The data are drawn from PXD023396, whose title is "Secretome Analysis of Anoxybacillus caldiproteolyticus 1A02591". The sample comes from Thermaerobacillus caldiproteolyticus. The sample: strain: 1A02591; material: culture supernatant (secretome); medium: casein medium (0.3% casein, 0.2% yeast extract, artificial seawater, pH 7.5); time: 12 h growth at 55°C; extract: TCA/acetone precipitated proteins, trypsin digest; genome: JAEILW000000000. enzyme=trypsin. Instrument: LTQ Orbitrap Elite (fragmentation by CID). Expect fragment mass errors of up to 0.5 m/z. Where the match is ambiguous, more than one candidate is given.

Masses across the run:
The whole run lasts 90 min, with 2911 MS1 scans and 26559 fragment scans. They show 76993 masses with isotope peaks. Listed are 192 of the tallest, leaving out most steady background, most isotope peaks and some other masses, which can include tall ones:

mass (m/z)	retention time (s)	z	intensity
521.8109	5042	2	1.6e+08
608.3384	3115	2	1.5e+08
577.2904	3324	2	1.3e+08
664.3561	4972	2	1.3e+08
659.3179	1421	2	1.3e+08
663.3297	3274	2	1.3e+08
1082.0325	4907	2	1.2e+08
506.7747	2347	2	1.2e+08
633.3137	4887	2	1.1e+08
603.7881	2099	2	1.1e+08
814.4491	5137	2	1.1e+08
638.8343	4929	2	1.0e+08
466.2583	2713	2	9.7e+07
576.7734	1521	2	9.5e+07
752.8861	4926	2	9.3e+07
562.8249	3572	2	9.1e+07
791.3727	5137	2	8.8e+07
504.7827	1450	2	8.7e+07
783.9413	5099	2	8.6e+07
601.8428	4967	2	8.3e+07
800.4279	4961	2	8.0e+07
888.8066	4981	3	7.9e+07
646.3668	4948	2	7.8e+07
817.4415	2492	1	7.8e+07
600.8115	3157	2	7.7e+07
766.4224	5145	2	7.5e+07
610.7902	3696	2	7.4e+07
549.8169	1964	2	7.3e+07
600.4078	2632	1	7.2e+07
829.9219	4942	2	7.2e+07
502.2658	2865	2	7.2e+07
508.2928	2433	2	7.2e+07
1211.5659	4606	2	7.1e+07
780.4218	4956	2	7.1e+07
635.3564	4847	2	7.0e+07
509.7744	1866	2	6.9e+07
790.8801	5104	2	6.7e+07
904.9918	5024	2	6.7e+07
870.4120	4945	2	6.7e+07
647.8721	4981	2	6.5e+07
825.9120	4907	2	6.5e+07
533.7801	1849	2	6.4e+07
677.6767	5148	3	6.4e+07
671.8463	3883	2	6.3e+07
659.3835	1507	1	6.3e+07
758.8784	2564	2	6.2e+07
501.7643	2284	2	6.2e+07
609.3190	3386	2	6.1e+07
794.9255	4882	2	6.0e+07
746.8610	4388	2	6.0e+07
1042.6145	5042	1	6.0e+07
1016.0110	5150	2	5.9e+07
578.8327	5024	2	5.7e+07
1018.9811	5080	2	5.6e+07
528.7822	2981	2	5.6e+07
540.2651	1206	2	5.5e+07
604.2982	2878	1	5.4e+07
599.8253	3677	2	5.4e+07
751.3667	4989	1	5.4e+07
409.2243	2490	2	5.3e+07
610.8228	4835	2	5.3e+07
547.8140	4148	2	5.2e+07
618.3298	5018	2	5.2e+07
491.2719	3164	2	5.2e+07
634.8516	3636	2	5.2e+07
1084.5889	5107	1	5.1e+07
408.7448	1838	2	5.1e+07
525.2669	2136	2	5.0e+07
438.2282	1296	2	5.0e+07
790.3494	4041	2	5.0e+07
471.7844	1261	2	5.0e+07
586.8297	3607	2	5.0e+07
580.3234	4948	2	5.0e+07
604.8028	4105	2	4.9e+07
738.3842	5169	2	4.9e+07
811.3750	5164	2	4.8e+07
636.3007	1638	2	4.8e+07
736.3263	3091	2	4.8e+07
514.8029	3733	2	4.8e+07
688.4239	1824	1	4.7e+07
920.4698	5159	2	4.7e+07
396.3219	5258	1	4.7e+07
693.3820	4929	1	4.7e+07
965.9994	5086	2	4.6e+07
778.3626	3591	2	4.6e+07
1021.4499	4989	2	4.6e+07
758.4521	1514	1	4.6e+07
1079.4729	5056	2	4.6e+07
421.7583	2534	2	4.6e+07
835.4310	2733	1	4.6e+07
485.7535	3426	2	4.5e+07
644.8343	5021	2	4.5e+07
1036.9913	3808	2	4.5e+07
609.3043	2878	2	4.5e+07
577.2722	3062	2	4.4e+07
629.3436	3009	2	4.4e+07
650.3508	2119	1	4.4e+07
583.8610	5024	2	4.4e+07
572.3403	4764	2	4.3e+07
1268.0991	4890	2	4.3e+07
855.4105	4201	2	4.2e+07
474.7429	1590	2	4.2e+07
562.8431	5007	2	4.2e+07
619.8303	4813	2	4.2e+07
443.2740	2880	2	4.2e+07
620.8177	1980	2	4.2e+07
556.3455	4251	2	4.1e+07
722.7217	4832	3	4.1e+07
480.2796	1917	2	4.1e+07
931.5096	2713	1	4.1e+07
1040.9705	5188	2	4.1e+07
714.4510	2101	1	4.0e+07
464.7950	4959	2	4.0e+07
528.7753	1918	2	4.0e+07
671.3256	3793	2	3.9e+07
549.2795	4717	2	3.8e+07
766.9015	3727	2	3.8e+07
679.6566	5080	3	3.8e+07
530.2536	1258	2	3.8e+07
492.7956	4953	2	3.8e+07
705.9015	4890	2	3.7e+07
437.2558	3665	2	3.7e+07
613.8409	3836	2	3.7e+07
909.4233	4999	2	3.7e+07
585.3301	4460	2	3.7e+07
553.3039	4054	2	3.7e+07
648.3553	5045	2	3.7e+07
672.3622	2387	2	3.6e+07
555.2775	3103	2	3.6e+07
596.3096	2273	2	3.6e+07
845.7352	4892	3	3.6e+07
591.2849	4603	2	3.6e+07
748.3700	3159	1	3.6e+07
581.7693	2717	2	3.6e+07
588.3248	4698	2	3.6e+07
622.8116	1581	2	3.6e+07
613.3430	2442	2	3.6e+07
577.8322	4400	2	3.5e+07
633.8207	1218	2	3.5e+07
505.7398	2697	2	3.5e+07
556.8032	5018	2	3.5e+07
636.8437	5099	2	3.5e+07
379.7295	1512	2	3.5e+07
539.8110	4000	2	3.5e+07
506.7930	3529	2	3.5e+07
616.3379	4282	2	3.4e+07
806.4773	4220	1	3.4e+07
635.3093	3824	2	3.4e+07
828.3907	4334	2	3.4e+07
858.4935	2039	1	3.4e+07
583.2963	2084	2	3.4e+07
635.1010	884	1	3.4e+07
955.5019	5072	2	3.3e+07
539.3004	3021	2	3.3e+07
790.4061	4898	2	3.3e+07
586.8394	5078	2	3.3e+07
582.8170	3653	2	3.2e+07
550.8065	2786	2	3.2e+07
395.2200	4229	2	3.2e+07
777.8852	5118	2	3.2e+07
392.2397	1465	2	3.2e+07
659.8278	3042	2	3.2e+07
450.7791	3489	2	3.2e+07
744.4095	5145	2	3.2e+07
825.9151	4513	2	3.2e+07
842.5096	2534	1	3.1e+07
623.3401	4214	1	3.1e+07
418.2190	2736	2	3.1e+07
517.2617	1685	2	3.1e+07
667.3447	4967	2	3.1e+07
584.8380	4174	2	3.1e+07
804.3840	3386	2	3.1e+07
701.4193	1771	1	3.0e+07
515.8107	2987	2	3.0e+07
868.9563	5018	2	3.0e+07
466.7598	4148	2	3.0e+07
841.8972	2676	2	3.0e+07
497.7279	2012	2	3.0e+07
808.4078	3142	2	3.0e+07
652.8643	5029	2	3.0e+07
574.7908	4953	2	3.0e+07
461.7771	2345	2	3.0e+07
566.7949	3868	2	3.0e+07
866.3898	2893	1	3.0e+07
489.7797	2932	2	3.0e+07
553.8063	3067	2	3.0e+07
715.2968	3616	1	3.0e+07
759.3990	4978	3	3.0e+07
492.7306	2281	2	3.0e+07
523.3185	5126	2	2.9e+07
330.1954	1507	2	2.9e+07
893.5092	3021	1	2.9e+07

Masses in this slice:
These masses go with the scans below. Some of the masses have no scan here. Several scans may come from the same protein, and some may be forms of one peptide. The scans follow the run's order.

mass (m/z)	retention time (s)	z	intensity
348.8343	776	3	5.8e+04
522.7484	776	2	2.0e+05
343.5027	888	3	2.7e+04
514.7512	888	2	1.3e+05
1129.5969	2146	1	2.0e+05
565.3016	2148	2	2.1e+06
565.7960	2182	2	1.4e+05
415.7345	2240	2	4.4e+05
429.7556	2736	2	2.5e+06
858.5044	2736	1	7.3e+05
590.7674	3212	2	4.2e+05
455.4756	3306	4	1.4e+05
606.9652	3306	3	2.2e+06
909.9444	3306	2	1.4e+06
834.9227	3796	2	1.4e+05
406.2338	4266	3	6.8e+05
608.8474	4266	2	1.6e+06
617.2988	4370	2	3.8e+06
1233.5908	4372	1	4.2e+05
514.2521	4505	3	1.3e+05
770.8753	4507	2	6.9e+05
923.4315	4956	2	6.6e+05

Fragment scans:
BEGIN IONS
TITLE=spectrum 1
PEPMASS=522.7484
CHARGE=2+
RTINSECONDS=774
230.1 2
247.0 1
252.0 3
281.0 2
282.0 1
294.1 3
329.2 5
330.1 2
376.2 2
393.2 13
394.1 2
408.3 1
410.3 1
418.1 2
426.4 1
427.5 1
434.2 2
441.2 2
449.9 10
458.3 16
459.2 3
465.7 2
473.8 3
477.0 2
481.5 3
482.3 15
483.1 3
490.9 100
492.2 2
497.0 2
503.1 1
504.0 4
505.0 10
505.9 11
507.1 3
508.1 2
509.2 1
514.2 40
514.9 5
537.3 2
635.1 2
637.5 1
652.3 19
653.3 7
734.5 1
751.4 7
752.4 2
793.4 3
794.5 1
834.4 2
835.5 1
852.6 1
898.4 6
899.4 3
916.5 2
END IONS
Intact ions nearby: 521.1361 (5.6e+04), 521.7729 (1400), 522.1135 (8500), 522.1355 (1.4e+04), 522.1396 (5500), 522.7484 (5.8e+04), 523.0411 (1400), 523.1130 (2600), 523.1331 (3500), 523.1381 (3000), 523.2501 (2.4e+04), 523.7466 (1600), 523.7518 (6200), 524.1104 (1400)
Interpretation: NHREDVM[Oxidation]K [firm, 99%]
Matched peaks: 252.0 b_2, 294.1 y_2, 393.2 y_3, 394.1 y_3 13C, 449.9 b_7²⁺, 465.7 y_7²⁺, 514.2 precursor-H2O²⁺, 537.3 b_4, 652.3 b_5, 653.3 b_5 13C, 751.4 b_6, 752.4 b_6 13C, 793.4 y_6, 794.5 y_6 13C, 898.4 b_7, 899.4 b_7 13C

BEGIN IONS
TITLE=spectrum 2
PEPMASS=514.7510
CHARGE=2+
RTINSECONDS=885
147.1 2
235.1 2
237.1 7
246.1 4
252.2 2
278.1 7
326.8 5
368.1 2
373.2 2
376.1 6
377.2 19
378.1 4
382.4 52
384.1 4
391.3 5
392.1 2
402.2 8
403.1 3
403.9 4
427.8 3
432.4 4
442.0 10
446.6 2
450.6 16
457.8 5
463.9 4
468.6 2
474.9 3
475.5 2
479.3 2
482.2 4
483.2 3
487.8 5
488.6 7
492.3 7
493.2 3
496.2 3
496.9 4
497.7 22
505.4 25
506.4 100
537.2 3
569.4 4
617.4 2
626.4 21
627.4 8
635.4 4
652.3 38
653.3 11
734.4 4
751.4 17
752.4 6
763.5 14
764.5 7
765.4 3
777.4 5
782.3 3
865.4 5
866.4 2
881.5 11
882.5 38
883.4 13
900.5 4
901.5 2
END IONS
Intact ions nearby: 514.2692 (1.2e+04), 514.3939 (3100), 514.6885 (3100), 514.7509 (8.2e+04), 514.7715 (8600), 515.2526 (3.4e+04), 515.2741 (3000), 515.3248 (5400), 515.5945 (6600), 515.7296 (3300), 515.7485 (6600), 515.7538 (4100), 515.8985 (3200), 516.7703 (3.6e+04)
Relative to scan 1, the neutral mass is about 15.99 Da lighter. Recurring here: scan 1's b_2, b_4, b_5 and b_6. Shifted by that mass, divided by the ion's charge: scan 1's b_7 to 882.5, b_7²⁺ to 442.0, y_2 to 278.1, y_3 to 377.2, y_6 to 777.4.
Interpretation: NHREDVMK [firm, 99%]
Matched peaks: 147.1 y_1, 235.1 b_2-NH3, 252.2 b_2, 278.1 y_2, 377.2 y_3, 378.1 y_3 13C, 442.0 b_7²⁺, 457.8 y_7²⁺, 492.3 y_4, 493.2 y_4 13C, 537.2 b_4, 652.3 b_5, 653.3 b_5 13C, 734.4 b_6-NH3, 751.4 b_6, 752.4 b_6 13C, 777.4 y_6, 865.4 b_7-NH3, 866.4 b_7-NH3 13C, 882.5 b_7, 883.4 b_7 13C

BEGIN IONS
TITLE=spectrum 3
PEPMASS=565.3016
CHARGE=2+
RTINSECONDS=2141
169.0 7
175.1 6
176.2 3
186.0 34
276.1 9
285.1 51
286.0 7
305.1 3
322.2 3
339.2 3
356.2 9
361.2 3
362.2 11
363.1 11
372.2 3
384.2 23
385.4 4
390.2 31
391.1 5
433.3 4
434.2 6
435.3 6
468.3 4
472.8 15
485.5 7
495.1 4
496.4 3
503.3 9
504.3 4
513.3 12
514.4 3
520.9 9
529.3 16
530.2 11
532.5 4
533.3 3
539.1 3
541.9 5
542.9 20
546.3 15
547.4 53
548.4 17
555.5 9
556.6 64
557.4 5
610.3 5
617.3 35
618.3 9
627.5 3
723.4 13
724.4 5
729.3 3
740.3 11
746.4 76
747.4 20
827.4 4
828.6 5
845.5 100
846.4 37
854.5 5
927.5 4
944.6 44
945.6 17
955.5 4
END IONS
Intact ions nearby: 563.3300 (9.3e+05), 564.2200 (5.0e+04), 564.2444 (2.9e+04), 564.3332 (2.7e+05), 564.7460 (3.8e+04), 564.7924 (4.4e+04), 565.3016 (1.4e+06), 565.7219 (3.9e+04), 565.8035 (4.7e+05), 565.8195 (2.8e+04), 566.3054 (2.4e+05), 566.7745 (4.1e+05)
Interpretation: GQVVENLNTR [firm, 99%]
Matched peaks: 169.0 b_2-NH3, 175.1 y_1, 186.0 b_2, 276.1 y_2, 285.1 b_3, 356.2 a_4, 372.2 y_3-H2O, 384.2 b_4, 385.4 b_4 13C, 390.2 y_3, 391.1 y_3 13C, 472.8 y_8²⁺, 503.3 y_4, 504.3 y_4 13C, 513.3 b_5, 514.4 b_5 13C, 556.6 precursor-H2O²⁺, 610.3 b_6-NH3, 617.3 y_5, 618.3 y_5 13C, 723.4 b_7-NH3, 724.4 b_7-NH3 13C, 729.3 y_6-NH3, 740.3 b_7, 746.4 y_6, 747.4 y_6 13C, 827.4 y_7-H2O, 845.5 y_7, 846.4 y_7 13C, 854.5 b_8, 944.6 y_8, 945.6 y_8 13C, 955.5 b_9

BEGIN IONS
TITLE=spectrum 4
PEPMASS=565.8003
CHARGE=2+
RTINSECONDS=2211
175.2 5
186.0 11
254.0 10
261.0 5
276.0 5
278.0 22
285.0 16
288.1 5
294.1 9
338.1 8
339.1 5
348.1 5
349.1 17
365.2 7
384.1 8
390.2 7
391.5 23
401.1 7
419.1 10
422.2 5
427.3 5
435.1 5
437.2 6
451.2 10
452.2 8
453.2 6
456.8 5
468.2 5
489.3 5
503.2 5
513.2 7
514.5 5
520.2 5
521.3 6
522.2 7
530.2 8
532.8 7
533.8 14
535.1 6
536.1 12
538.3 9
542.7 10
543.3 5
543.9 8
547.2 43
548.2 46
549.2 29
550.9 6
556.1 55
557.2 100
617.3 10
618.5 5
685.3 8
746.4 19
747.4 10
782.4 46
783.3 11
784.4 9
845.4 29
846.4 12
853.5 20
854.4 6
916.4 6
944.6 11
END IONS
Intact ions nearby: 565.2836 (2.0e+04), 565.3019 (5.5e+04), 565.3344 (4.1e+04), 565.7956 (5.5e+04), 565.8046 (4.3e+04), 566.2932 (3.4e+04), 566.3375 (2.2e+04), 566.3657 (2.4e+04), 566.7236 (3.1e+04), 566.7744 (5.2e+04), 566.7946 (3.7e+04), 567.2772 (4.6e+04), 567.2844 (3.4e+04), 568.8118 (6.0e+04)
Interpretation: GQVVENLNTR with an M+1 precursor [good, 90%]
Matched peaks: 175.2 y_1, 186.0 b_2, 276.0 y_2, 285.0 b_3, 384.1 b_4, 390.2 y_3, 503.2 y_4, 513.2 b_5, 556.1 precursor-H2O²⁺, 557.2 precursor-NH3²⁺, 617.3 y_5, 746.4 y_6, 747.4 y_6 13C, 845.4 y_7, 846.4 y_7 13C, 854.4 b_8, 944.6 y_8

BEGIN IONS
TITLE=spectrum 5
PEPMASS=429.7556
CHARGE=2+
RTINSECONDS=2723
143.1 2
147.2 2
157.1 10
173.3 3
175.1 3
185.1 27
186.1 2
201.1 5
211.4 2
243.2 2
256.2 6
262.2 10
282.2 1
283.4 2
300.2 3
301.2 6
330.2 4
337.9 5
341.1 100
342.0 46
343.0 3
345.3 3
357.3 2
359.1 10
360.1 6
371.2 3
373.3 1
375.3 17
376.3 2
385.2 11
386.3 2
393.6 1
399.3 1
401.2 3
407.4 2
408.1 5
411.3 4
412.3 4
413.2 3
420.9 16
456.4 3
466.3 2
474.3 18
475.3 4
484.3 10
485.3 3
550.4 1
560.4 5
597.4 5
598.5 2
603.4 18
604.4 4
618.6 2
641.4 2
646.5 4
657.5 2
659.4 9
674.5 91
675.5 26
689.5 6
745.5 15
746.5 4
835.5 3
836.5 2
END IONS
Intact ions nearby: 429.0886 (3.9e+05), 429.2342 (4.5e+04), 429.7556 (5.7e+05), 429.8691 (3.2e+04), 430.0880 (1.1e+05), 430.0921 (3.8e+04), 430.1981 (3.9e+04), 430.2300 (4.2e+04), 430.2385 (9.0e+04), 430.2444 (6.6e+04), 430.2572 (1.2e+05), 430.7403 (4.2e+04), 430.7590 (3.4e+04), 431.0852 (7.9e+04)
Interpretation: IAAEVLSR [firm, 99%]
Matched peaks: 157.1 y_1-H2O or a_2, 175.1 y_1, 185.1 b_2, 256.2 b_3, 262.2 y_2, 375.3 y_3, 376.3 y_3 13C, 385.2 b_4, 386.3 b_4 13C, 420.9 precursor-H2O²⁺, 474.3 y_4, 475.3 y_4 13C, 484.3 b_5, 485.3 b_5 13C, 597.4 b_6, 598.5 b_6 13C, 603.4 y_5, 604.4 y_5 13C, 674.5 y_6, 675.5 y_6 13C, 745.5 y_7, 746.5 y_7 13C

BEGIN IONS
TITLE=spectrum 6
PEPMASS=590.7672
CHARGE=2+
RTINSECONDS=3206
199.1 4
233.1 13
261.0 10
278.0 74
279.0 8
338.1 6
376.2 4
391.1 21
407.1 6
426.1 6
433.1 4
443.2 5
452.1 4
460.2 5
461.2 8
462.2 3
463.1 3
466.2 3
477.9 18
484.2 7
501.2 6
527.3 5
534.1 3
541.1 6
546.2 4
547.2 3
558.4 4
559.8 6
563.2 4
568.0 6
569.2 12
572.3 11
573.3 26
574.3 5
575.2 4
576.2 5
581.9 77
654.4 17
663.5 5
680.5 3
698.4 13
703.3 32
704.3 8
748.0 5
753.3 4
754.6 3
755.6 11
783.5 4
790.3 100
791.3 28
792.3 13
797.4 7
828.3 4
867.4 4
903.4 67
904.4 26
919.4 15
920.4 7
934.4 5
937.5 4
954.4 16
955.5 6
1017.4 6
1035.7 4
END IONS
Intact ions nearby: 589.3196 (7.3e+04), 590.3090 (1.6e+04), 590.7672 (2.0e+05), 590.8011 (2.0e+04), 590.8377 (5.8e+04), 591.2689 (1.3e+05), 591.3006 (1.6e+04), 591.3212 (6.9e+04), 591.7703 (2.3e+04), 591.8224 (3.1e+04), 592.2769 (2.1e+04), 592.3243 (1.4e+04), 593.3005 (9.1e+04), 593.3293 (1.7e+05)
Interpretation: YNISDSYYR [firm, 99%]
Matched peaks: 261.0 b_2-NH3, 278.0 b_2, 338.1 y_2, 391.1 b_3, 460.2 b_4-H2O, 461.2 b_4-NH3, 462.2 b_4-NH3 13C, 484.2 y_3-NH3, 501.2 y_3, 576.2 b_5-NH3, 581.9 precursor-H2O²⁺, 703.3 y_5, 704.3 y_5 13C, 790.3 y_6, 791.3 y_6 13C, 903.4 y_7, 904.4 y_7 13C, 1017.4 y_8

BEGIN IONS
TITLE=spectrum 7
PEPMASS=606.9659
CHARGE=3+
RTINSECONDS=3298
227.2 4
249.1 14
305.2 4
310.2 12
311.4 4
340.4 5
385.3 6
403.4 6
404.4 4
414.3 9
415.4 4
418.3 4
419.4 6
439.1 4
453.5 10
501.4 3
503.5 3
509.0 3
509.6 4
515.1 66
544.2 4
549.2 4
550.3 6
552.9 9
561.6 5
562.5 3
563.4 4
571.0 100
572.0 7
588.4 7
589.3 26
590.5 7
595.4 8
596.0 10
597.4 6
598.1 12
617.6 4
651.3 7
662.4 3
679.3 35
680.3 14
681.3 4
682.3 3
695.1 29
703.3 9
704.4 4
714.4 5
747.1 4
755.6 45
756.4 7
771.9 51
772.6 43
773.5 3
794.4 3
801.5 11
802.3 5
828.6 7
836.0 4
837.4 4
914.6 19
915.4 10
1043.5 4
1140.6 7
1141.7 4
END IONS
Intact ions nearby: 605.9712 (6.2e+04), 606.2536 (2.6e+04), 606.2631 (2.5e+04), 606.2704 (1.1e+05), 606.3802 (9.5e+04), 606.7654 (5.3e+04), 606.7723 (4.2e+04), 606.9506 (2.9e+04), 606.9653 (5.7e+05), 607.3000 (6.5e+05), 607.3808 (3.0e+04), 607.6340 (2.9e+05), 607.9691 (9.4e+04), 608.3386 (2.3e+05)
Interpretation: YLHQHPELSFQEYK [firm, 99%]
Matched peaks: 249.1 a_2, 310.2 y_2, 414.3 b_3, 453.5 b_7²⁺, 515.1 y_12³⁺, 550.3 y_4-NH3, 571.0 y_9²⁺, 662.4 b_5-NH3, 679.3 b_5, 680.3 b_5 13C, 703.3 y_11²⁺, 714.4 y_5, 755.6 b_12²⁺, 771.9 y_12²⁺, 801.5 y_6, 914.6 y_7, 1043.5 y_8, 1140.6 y_9, 1141.7 y_9 13C

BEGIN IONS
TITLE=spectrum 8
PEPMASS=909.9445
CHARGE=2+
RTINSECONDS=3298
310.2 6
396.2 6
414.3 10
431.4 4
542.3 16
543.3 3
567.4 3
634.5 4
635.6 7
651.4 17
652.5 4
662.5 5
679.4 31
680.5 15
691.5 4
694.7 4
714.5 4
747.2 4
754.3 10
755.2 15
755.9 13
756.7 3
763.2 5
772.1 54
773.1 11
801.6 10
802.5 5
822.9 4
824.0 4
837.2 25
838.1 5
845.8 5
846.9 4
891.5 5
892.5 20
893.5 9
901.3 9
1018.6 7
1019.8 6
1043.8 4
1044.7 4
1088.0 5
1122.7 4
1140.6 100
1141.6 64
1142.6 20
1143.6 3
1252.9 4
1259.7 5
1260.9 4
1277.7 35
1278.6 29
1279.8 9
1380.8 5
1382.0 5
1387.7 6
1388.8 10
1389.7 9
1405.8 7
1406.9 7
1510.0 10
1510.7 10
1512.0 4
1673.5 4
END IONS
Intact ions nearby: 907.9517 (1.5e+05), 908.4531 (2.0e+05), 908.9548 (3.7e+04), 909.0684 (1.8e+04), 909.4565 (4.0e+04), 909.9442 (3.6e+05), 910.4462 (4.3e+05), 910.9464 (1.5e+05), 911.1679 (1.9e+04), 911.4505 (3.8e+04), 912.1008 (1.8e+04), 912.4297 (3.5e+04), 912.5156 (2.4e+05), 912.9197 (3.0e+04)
Same neutral mass as scan 7, at another charge and at about the same time. Recurring here: scan 7's b_3, b_5, y_2, y_5, y_6, y_9 and y_12²⁺.
Interpretation: YLHQHPELSFQEYK [firm, 99%]
Matched peaks: 310.2 y_2, 396.2 b_3-H2O, 414.3 b_3, 542.3 b_4, 543.3 b_4 13C, 567.4 y_4, 651.4 a_5, 679.4 b_5, 680.5 b_5 13C, 714.5 y_5, 772.1 y_12²⁺, 801.6 y_6, 802.5 y_6 13C, 837.2 b_13²⁺, 901.3 precursor-H2O²⁺, 1018.6 b_8, 1019.8 b_8 13C, 1122.7 y_9-H2O, 1140.6 y_9, 1141.6 y_9 13C, 1259.7 y_10-H2O, 1260.9 y_10-H2O 13C, 1277.7 y_10, 1278.6 y_10 13C, 1380.8 b_11, 1382.0 b_11 13C, 1387.7 y_11-H2O, 1405.8 y_11, 1406.9 y_11 13C, 1510.0 b_12

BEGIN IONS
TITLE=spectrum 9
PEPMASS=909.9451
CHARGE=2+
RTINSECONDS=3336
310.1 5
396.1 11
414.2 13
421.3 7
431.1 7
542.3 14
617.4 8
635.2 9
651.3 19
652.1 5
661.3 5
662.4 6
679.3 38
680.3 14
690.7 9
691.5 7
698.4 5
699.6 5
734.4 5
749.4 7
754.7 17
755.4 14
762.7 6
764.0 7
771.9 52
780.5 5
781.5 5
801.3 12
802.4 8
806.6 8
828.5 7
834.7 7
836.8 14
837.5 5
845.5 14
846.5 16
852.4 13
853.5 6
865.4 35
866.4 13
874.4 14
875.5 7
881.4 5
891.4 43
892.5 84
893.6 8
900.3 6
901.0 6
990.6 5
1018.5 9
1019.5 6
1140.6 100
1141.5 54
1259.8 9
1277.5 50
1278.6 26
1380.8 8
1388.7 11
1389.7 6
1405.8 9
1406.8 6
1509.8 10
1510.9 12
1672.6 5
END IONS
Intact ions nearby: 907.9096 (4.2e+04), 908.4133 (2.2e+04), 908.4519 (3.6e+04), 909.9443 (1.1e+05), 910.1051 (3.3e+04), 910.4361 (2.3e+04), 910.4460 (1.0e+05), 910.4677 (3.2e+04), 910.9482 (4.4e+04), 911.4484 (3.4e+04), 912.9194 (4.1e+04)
Same neutral mass as scan 7, at another charge. The peaks in common include scan 7's b_3, b_5, y_2, y_6, y_9 and y_12²⁺.
Interpretation: YLHQHPELSFQEYK [firm, 99%]
Matched peaks: 310.1 y_2, 396.1 b_3-H2O, 414.2 b_3, 421.3 y_3-H2O, 542.3 b_4, 651.3 a_5, 661.3 b_5-H2O, 662.4 b_5-NH3, 679.3 b_5, 680.3 b_5 13C, 690.7 b_11²⁺, 771.9 y_12²⁺, 801.3 y_6, 836.8 b_13²⁺, 901.0 precursor-H2O²⁺, 1018.5 b_8, 1019.5 b_8 13C, 1140.6 y_9, 1141.5 y_9 13C, 1277.5 y_10, 1278.6 y_10 13C, 1380.8 b_11, 1388.7 y_11-NH3, 1389.7 y_11-NH3 13C, 1405.8 y_11, 1406.8 y_11 13C, 1509.8 b_12, 1672.6 b_13

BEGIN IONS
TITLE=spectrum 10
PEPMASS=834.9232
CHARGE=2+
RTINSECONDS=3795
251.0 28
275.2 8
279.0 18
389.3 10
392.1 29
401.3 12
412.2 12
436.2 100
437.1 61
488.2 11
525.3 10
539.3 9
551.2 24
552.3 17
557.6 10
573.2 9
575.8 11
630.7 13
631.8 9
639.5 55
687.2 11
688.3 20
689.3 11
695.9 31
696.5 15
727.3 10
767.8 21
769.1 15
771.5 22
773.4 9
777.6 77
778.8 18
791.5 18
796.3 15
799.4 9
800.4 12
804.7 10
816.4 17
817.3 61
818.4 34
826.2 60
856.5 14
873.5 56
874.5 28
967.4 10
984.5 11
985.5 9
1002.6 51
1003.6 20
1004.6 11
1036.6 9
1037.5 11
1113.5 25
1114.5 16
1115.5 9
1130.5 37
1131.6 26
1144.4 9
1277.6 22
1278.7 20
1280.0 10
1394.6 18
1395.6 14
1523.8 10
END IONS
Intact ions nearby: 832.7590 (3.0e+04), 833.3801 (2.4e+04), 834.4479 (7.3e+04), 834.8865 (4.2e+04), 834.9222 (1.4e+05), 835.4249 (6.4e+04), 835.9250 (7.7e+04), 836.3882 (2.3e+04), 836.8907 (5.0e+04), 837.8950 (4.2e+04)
Interpretation: DYLFQEGQYLHKK [firm, 99%]
Matched peaks: 251.0 a_2, 275.2 y_2, 279.0 b_2, 392.1 b_3, 412.2 y_3, 525.3 y_4, 539.3 b_4, 639.5 y_10²⁺, 688.3 y_5, 689.3 y_5 13C, 695.9 y_11²⁺, 777.6 y_12²⁺, 796.3 b_6, 799.4 y_6-NH3, 816.4 y_6, 826.2 precursor-H2O²⁺, 856.5 y_7-NH3, 873.5 y_7, 874.5 y_7 13C, 984.5 y_8-H2O, 1002.6 y_8, 1003.6 y_8 13C, 1113.5 y_9-NH3, 1114.5 y_9-NH3 13C, 1130.5 y_9, 1131.6 y_9 13C, 1144.4 b_9, 1277.6 y_10, 1278.7 y_10 13C, 1394.6 b_11, 1395.6 b_11 13C

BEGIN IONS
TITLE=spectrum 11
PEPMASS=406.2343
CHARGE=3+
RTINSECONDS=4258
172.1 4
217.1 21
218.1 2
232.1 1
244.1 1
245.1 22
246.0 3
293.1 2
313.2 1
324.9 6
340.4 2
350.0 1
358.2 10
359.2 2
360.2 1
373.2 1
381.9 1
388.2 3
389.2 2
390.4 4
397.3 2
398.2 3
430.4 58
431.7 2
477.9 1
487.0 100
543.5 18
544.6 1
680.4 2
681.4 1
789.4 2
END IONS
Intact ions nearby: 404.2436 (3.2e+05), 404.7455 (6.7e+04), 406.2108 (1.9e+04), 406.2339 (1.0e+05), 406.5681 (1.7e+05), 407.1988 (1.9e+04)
Interpretation: MILPFKPSGAR [firm, 99%]
Matched peaks: 217.1 a_2, 245.1 b_2, 324.9 y_9³⁺, 358.2 b_3, 359.2 b_3 13C, 390.4 y_4, 430.4 y_8²⁺, 487.0 y_9²⁺, 543.5 y_10²⁺

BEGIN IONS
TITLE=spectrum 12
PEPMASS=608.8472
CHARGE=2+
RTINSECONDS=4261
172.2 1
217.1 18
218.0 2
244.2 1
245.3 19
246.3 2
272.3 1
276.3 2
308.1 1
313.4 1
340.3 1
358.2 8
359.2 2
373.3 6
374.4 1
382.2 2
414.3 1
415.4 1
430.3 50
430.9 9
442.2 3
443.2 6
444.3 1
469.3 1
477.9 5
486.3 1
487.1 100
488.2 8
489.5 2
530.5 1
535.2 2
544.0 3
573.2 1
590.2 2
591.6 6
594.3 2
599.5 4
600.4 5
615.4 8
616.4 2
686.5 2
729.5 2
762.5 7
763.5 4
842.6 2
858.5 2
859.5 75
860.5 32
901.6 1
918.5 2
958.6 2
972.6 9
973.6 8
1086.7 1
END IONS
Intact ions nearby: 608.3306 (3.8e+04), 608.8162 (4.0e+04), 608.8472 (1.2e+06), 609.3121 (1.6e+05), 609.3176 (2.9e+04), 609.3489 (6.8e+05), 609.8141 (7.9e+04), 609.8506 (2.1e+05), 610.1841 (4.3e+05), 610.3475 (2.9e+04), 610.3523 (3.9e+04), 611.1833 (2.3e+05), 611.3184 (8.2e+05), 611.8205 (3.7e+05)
Same neutral mass as scan 11, at another charge and at about the same time. The peaks in common include that scan's b_2, b_3, y_8²⁺ and y_9²⁺.
Interpretation: MILPFKPSGAR [firm, 99%]
Matched peaks: 217.1 a_2, 245.3 b_2, 358.2 b_3, 359.2 b_3 13C, 373.3 y_4-NH3, 374.4 y_4-NH3 13C, 430.3 y_8²⁺, 487.1 y_9²⁺, 615.4 y_6, 616.4 y_6 13C, 762.5 y_7, 763.5 y_7 13C, 859.5 y_8, 860.5 y_8 13C, 972.6 y_9

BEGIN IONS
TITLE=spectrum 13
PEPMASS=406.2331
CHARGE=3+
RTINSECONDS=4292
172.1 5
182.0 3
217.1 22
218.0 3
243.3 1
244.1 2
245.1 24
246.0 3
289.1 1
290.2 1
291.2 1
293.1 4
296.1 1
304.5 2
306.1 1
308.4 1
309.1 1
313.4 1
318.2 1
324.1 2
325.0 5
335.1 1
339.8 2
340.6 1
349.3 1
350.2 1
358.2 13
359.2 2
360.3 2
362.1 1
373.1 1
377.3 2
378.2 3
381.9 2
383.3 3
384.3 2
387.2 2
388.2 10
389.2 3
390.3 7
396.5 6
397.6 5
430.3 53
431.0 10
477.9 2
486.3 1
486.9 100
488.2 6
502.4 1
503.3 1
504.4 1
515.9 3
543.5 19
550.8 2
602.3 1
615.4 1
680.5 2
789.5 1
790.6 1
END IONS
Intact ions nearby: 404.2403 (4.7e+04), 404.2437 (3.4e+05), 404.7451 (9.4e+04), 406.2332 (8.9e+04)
Same neutral mass as scan 12, at another charge. The peaks in common include that scan's b_2, b_3, y_8²⁺ and y_9²⁺.
Interpretation: MILPFKPSGAR [firm, 99%]
Matched peaks: 217.1 a_2, 244.1 y_5²⁺, 245.1 b_2, 325.0 y_9³⁺, 358.2 b_3, 359.2 b_3 13C, 390.3 y_4, 430.3 y_8²⁺, 486.9 y_9²⁺, 543.5 y_10²⁺

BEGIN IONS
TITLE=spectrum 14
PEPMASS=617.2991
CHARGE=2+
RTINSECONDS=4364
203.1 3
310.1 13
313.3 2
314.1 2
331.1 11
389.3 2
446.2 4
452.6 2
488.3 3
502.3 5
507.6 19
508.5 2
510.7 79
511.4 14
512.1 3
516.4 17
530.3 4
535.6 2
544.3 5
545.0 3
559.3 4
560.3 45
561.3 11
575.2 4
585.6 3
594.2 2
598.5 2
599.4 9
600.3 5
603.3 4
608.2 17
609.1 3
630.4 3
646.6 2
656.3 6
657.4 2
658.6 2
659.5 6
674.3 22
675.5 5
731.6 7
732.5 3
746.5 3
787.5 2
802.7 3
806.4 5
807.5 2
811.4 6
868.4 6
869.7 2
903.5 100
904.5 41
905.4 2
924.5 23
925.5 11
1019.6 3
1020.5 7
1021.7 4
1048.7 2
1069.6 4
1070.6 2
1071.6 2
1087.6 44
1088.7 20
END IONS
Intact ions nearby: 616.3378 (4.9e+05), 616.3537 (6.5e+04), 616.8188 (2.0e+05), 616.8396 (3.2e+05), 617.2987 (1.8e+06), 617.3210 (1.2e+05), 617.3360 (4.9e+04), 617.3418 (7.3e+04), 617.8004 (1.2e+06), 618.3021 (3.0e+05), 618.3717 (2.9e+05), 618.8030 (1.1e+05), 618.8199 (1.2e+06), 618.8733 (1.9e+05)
Interpretation: SDQPFVHIYQ [firm, 99%]
Matched peaks: 203.1 b_2, 310.1 y_2, 313.3 b_3-H2O, 314.1 b_3-NH3, 331.1 b_3, 516.4 y_8²⁺, 560.3 y_4, 561.3 y_4 13C, 575.2 b_5, 608.2 precursor-H2O²⁺, 656.3 b_6-H2O, 674.3 b_6, 806.4 y_6, 807.5 y_6 13C, 811.4 b_7, 903.5 y_7, 904.5 y_7 13C, 924.5 b_8, 925.5 b_8 13C, 1069.6 b_9-H2O, 1087.6 b_9, 1088.7 b_9 13C

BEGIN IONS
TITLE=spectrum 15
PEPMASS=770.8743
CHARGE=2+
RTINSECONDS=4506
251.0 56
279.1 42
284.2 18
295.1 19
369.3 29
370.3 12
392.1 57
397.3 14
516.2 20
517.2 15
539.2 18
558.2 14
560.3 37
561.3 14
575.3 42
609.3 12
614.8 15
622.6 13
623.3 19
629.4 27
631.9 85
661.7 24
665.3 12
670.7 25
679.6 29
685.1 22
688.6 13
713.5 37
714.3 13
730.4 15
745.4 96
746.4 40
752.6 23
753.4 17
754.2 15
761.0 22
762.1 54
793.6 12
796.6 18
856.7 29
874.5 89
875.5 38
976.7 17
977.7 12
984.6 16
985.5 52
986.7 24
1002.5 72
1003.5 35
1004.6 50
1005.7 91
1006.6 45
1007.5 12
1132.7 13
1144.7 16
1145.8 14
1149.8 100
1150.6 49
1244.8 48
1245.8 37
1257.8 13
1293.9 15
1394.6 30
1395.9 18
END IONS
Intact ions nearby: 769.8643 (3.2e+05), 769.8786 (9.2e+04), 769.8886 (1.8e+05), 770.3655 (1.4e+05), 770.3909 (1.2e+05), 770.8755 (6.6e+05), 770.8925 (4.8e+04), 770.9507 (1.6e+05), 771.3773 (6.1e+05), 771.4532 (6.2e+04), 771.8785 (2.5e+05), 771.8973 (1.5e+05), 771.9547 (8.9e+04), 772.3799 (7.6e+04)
Compared with scan 10, this peptide measures about 128.10 Da lighter. Shared peaks include scan 10's b_2, b_3, b_4 and b_11. Shifted by that mass: scan 10's y_3 to 284.2 (y_2 here), y_4 to 397.3 (y_3 here), y_5 to 560.3 (y_4 here), y_7 to 745.4 (y_6 here), y_8 to 874.5 (y_7 here).
Interpretation: DYLFQEGQYLHK [firm, 99%]
Matched peaks: 251.0 a_2, 279.1 b_2, 284.2 y_2, 392.1 b_3, 397.3 y_3, 539.2 b_4, 560.3 y_4, 561.3 y_4 13C, 575.3 y_9²⁺, 631.9 y_10²⁺, 713.5 y_11²⁺, 745.4 y_6, 746.4 y_6 13C, 762.1 precursor-H2O²⁺, 874.5 y_7, 875.5 y_7 13C, 1002.5 y_8, 1003.5 y_8 13C, 1149.8 y_9, 1150.6 y_9 13C, 1394.6 b_11

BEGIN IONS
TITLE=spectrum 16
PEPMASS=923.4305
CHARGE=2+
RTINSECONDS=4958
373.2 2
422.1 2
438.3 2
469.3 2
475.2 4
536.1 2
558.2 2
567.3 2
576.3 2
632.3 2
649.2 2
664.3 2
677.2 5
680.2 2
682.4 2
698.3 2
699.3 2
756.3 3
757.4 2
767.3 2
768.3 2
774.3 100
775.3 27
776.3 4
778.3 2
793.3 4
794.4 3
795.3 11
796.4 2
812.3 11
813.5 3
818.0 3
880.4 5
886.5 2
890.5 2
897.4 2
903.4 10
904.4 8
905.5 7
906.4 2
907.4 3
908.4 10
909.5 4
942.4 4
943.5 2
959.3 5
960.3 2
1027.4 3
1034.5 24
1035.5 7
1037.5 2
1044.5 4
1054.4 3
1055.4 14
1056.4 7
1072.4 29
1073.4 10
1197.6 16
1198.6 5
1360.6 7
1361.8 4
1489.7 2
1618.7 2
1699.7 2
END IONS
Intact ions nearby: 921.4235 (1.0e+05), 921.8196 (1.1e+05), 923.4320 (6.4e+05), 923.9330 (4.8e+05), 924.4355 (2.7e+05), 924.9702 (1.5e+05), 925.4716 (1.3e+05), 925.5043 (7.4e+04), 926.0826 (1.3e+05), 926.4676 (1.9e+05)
Interpretation: INEEYYLFPSDEAQK [firm, 99%]
Matched peaks: 469.3 b_4-NH3, 475.2 y_4, 632.3 b_5-NH3, 649.2 b_5, 677.2 y_6, 756.3 y_7-H2O, 774.3 y_7, 775.3 y_7 13C, 795.3 b_6-NH3, 796.4 b_6-NH3 13C, 812.3 b_6, 813.5 b_6 13C, 903.4 y_8-H2O, 907.4 b_7-H2O, 908.4 b_7-NH3, 909.5 b_7-NH3 13C, 1034.5 y_9, 1035.5 y_9 13C, 1044.5 a_8, 1054.4 b_8-H2O, 1055.4 b_8-NH3, 1056.4 b_8-NH3 13C, 1072.4 b_8, 1073.4 b_8 13C, 1197.6 y_10, 1198.6 y_10 13C, 1360.6 y_11, 1699.7 b_14

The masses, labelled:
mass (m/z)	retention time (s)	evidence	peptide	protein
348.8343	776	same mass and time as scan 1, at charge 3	NHREDVM[Oxidation]K	Protein involved in sex pheromone biosynthesis (A0A7W0C128)
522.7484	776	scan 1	NHREDVM[Oxidation]K	Protein involved in sex pheromone biosynthesis (A0A7W0C128)
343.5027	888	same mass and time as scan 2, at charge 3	NHREDVMK	Protein involved in sex pheromone biosynthesis (A0A7W0C128)
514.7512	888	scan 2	NHREDVMK	Protein involved in sex pheromone biosynthesis (A0A7W0C128)
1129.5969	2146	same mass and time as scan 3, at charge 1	GQVVENLNTR	Protein involved in sex pheromone biosynthesis (A0A7W0C128)
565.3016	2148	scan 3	GQVVENLNTR	Protein involved in sex pheromone biosynthesis (A0A7W0C128)
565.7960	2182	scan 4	GQVVENLNTR with an M+1 precursor	Protein involved in sex pheromone biosynthesis (A0A7W0C128)
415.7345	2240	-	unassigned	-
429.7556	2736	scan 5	IAAEVLSR	Protein involved in sex pheromone biosynthesis (A0A7W0C128)
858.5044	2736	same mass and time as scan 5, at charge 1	IAAEVLSR	Protein involved in sex pheromone biosynthesis (A0A7W0C128)
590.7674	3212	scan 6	YNISDSYYR	Protein involved in sex pheromone biosynthesis (A0A7W0C128)
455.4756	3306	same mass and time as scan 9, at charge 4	YLHQHPELSFQEYK	Amidohydrolase (A0A7W0C050)
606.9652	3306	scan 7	YLHQHPELSFQEYK	Amidohydrolase (A0A7W0C050)
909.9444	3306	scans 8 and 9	YLHQHPELSFQEYK	Amidohydrolase (A0A7W0C050)
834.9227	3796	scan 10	DYLFQEGQYLHKK	Protein involved in sex pheromone biosynthesis (A0A7W0C128)
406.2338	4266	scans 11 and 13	MILPFKPSGAR	Protein involved in sex pheromone biosynthesis (A0A7W0C128)
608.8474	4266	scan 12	MILPFKPSGAR	Protein involved in sex pheromone biosynthesis (A0A7W0C128)
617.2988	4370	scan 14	SDQPFVHIYQ	Protein involved in sex pheromone biosynthesis (A0A7W0C128)
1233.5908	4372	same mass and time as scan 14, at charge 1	SDQPFVHIYQ	Protein involved in sex pheromone biosynthesis (A0A7W0C128)
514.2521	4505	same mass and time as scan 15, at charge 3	DYLFQEGQYLHK	Protein involved in sex pheromone biosynthesis (A0A7W0C128)
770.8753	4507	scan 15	DYLFQEGQYLHK	Protein involved in sex pheromone biosynthesis (A0A7W0C128)
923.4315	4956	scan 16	INEEYYLFPSDEAQK	Protein involved in sex pheromone biosynthesis (A0A7W0C128)

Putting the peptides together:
- Scans 1, 2, 3, 4, 5, 6, 10, 11, 12, 13, 14, 15 and 16: 9 peptides of Protein involved in sex pheromone biosynthesis (HNR31_003673, A0A7W0C128, Thermaerobacillus caldiproteolyticus). These scans cover residues 43-72, 94-106, 213-220, 269-291 and 378-387 of its 387 residues.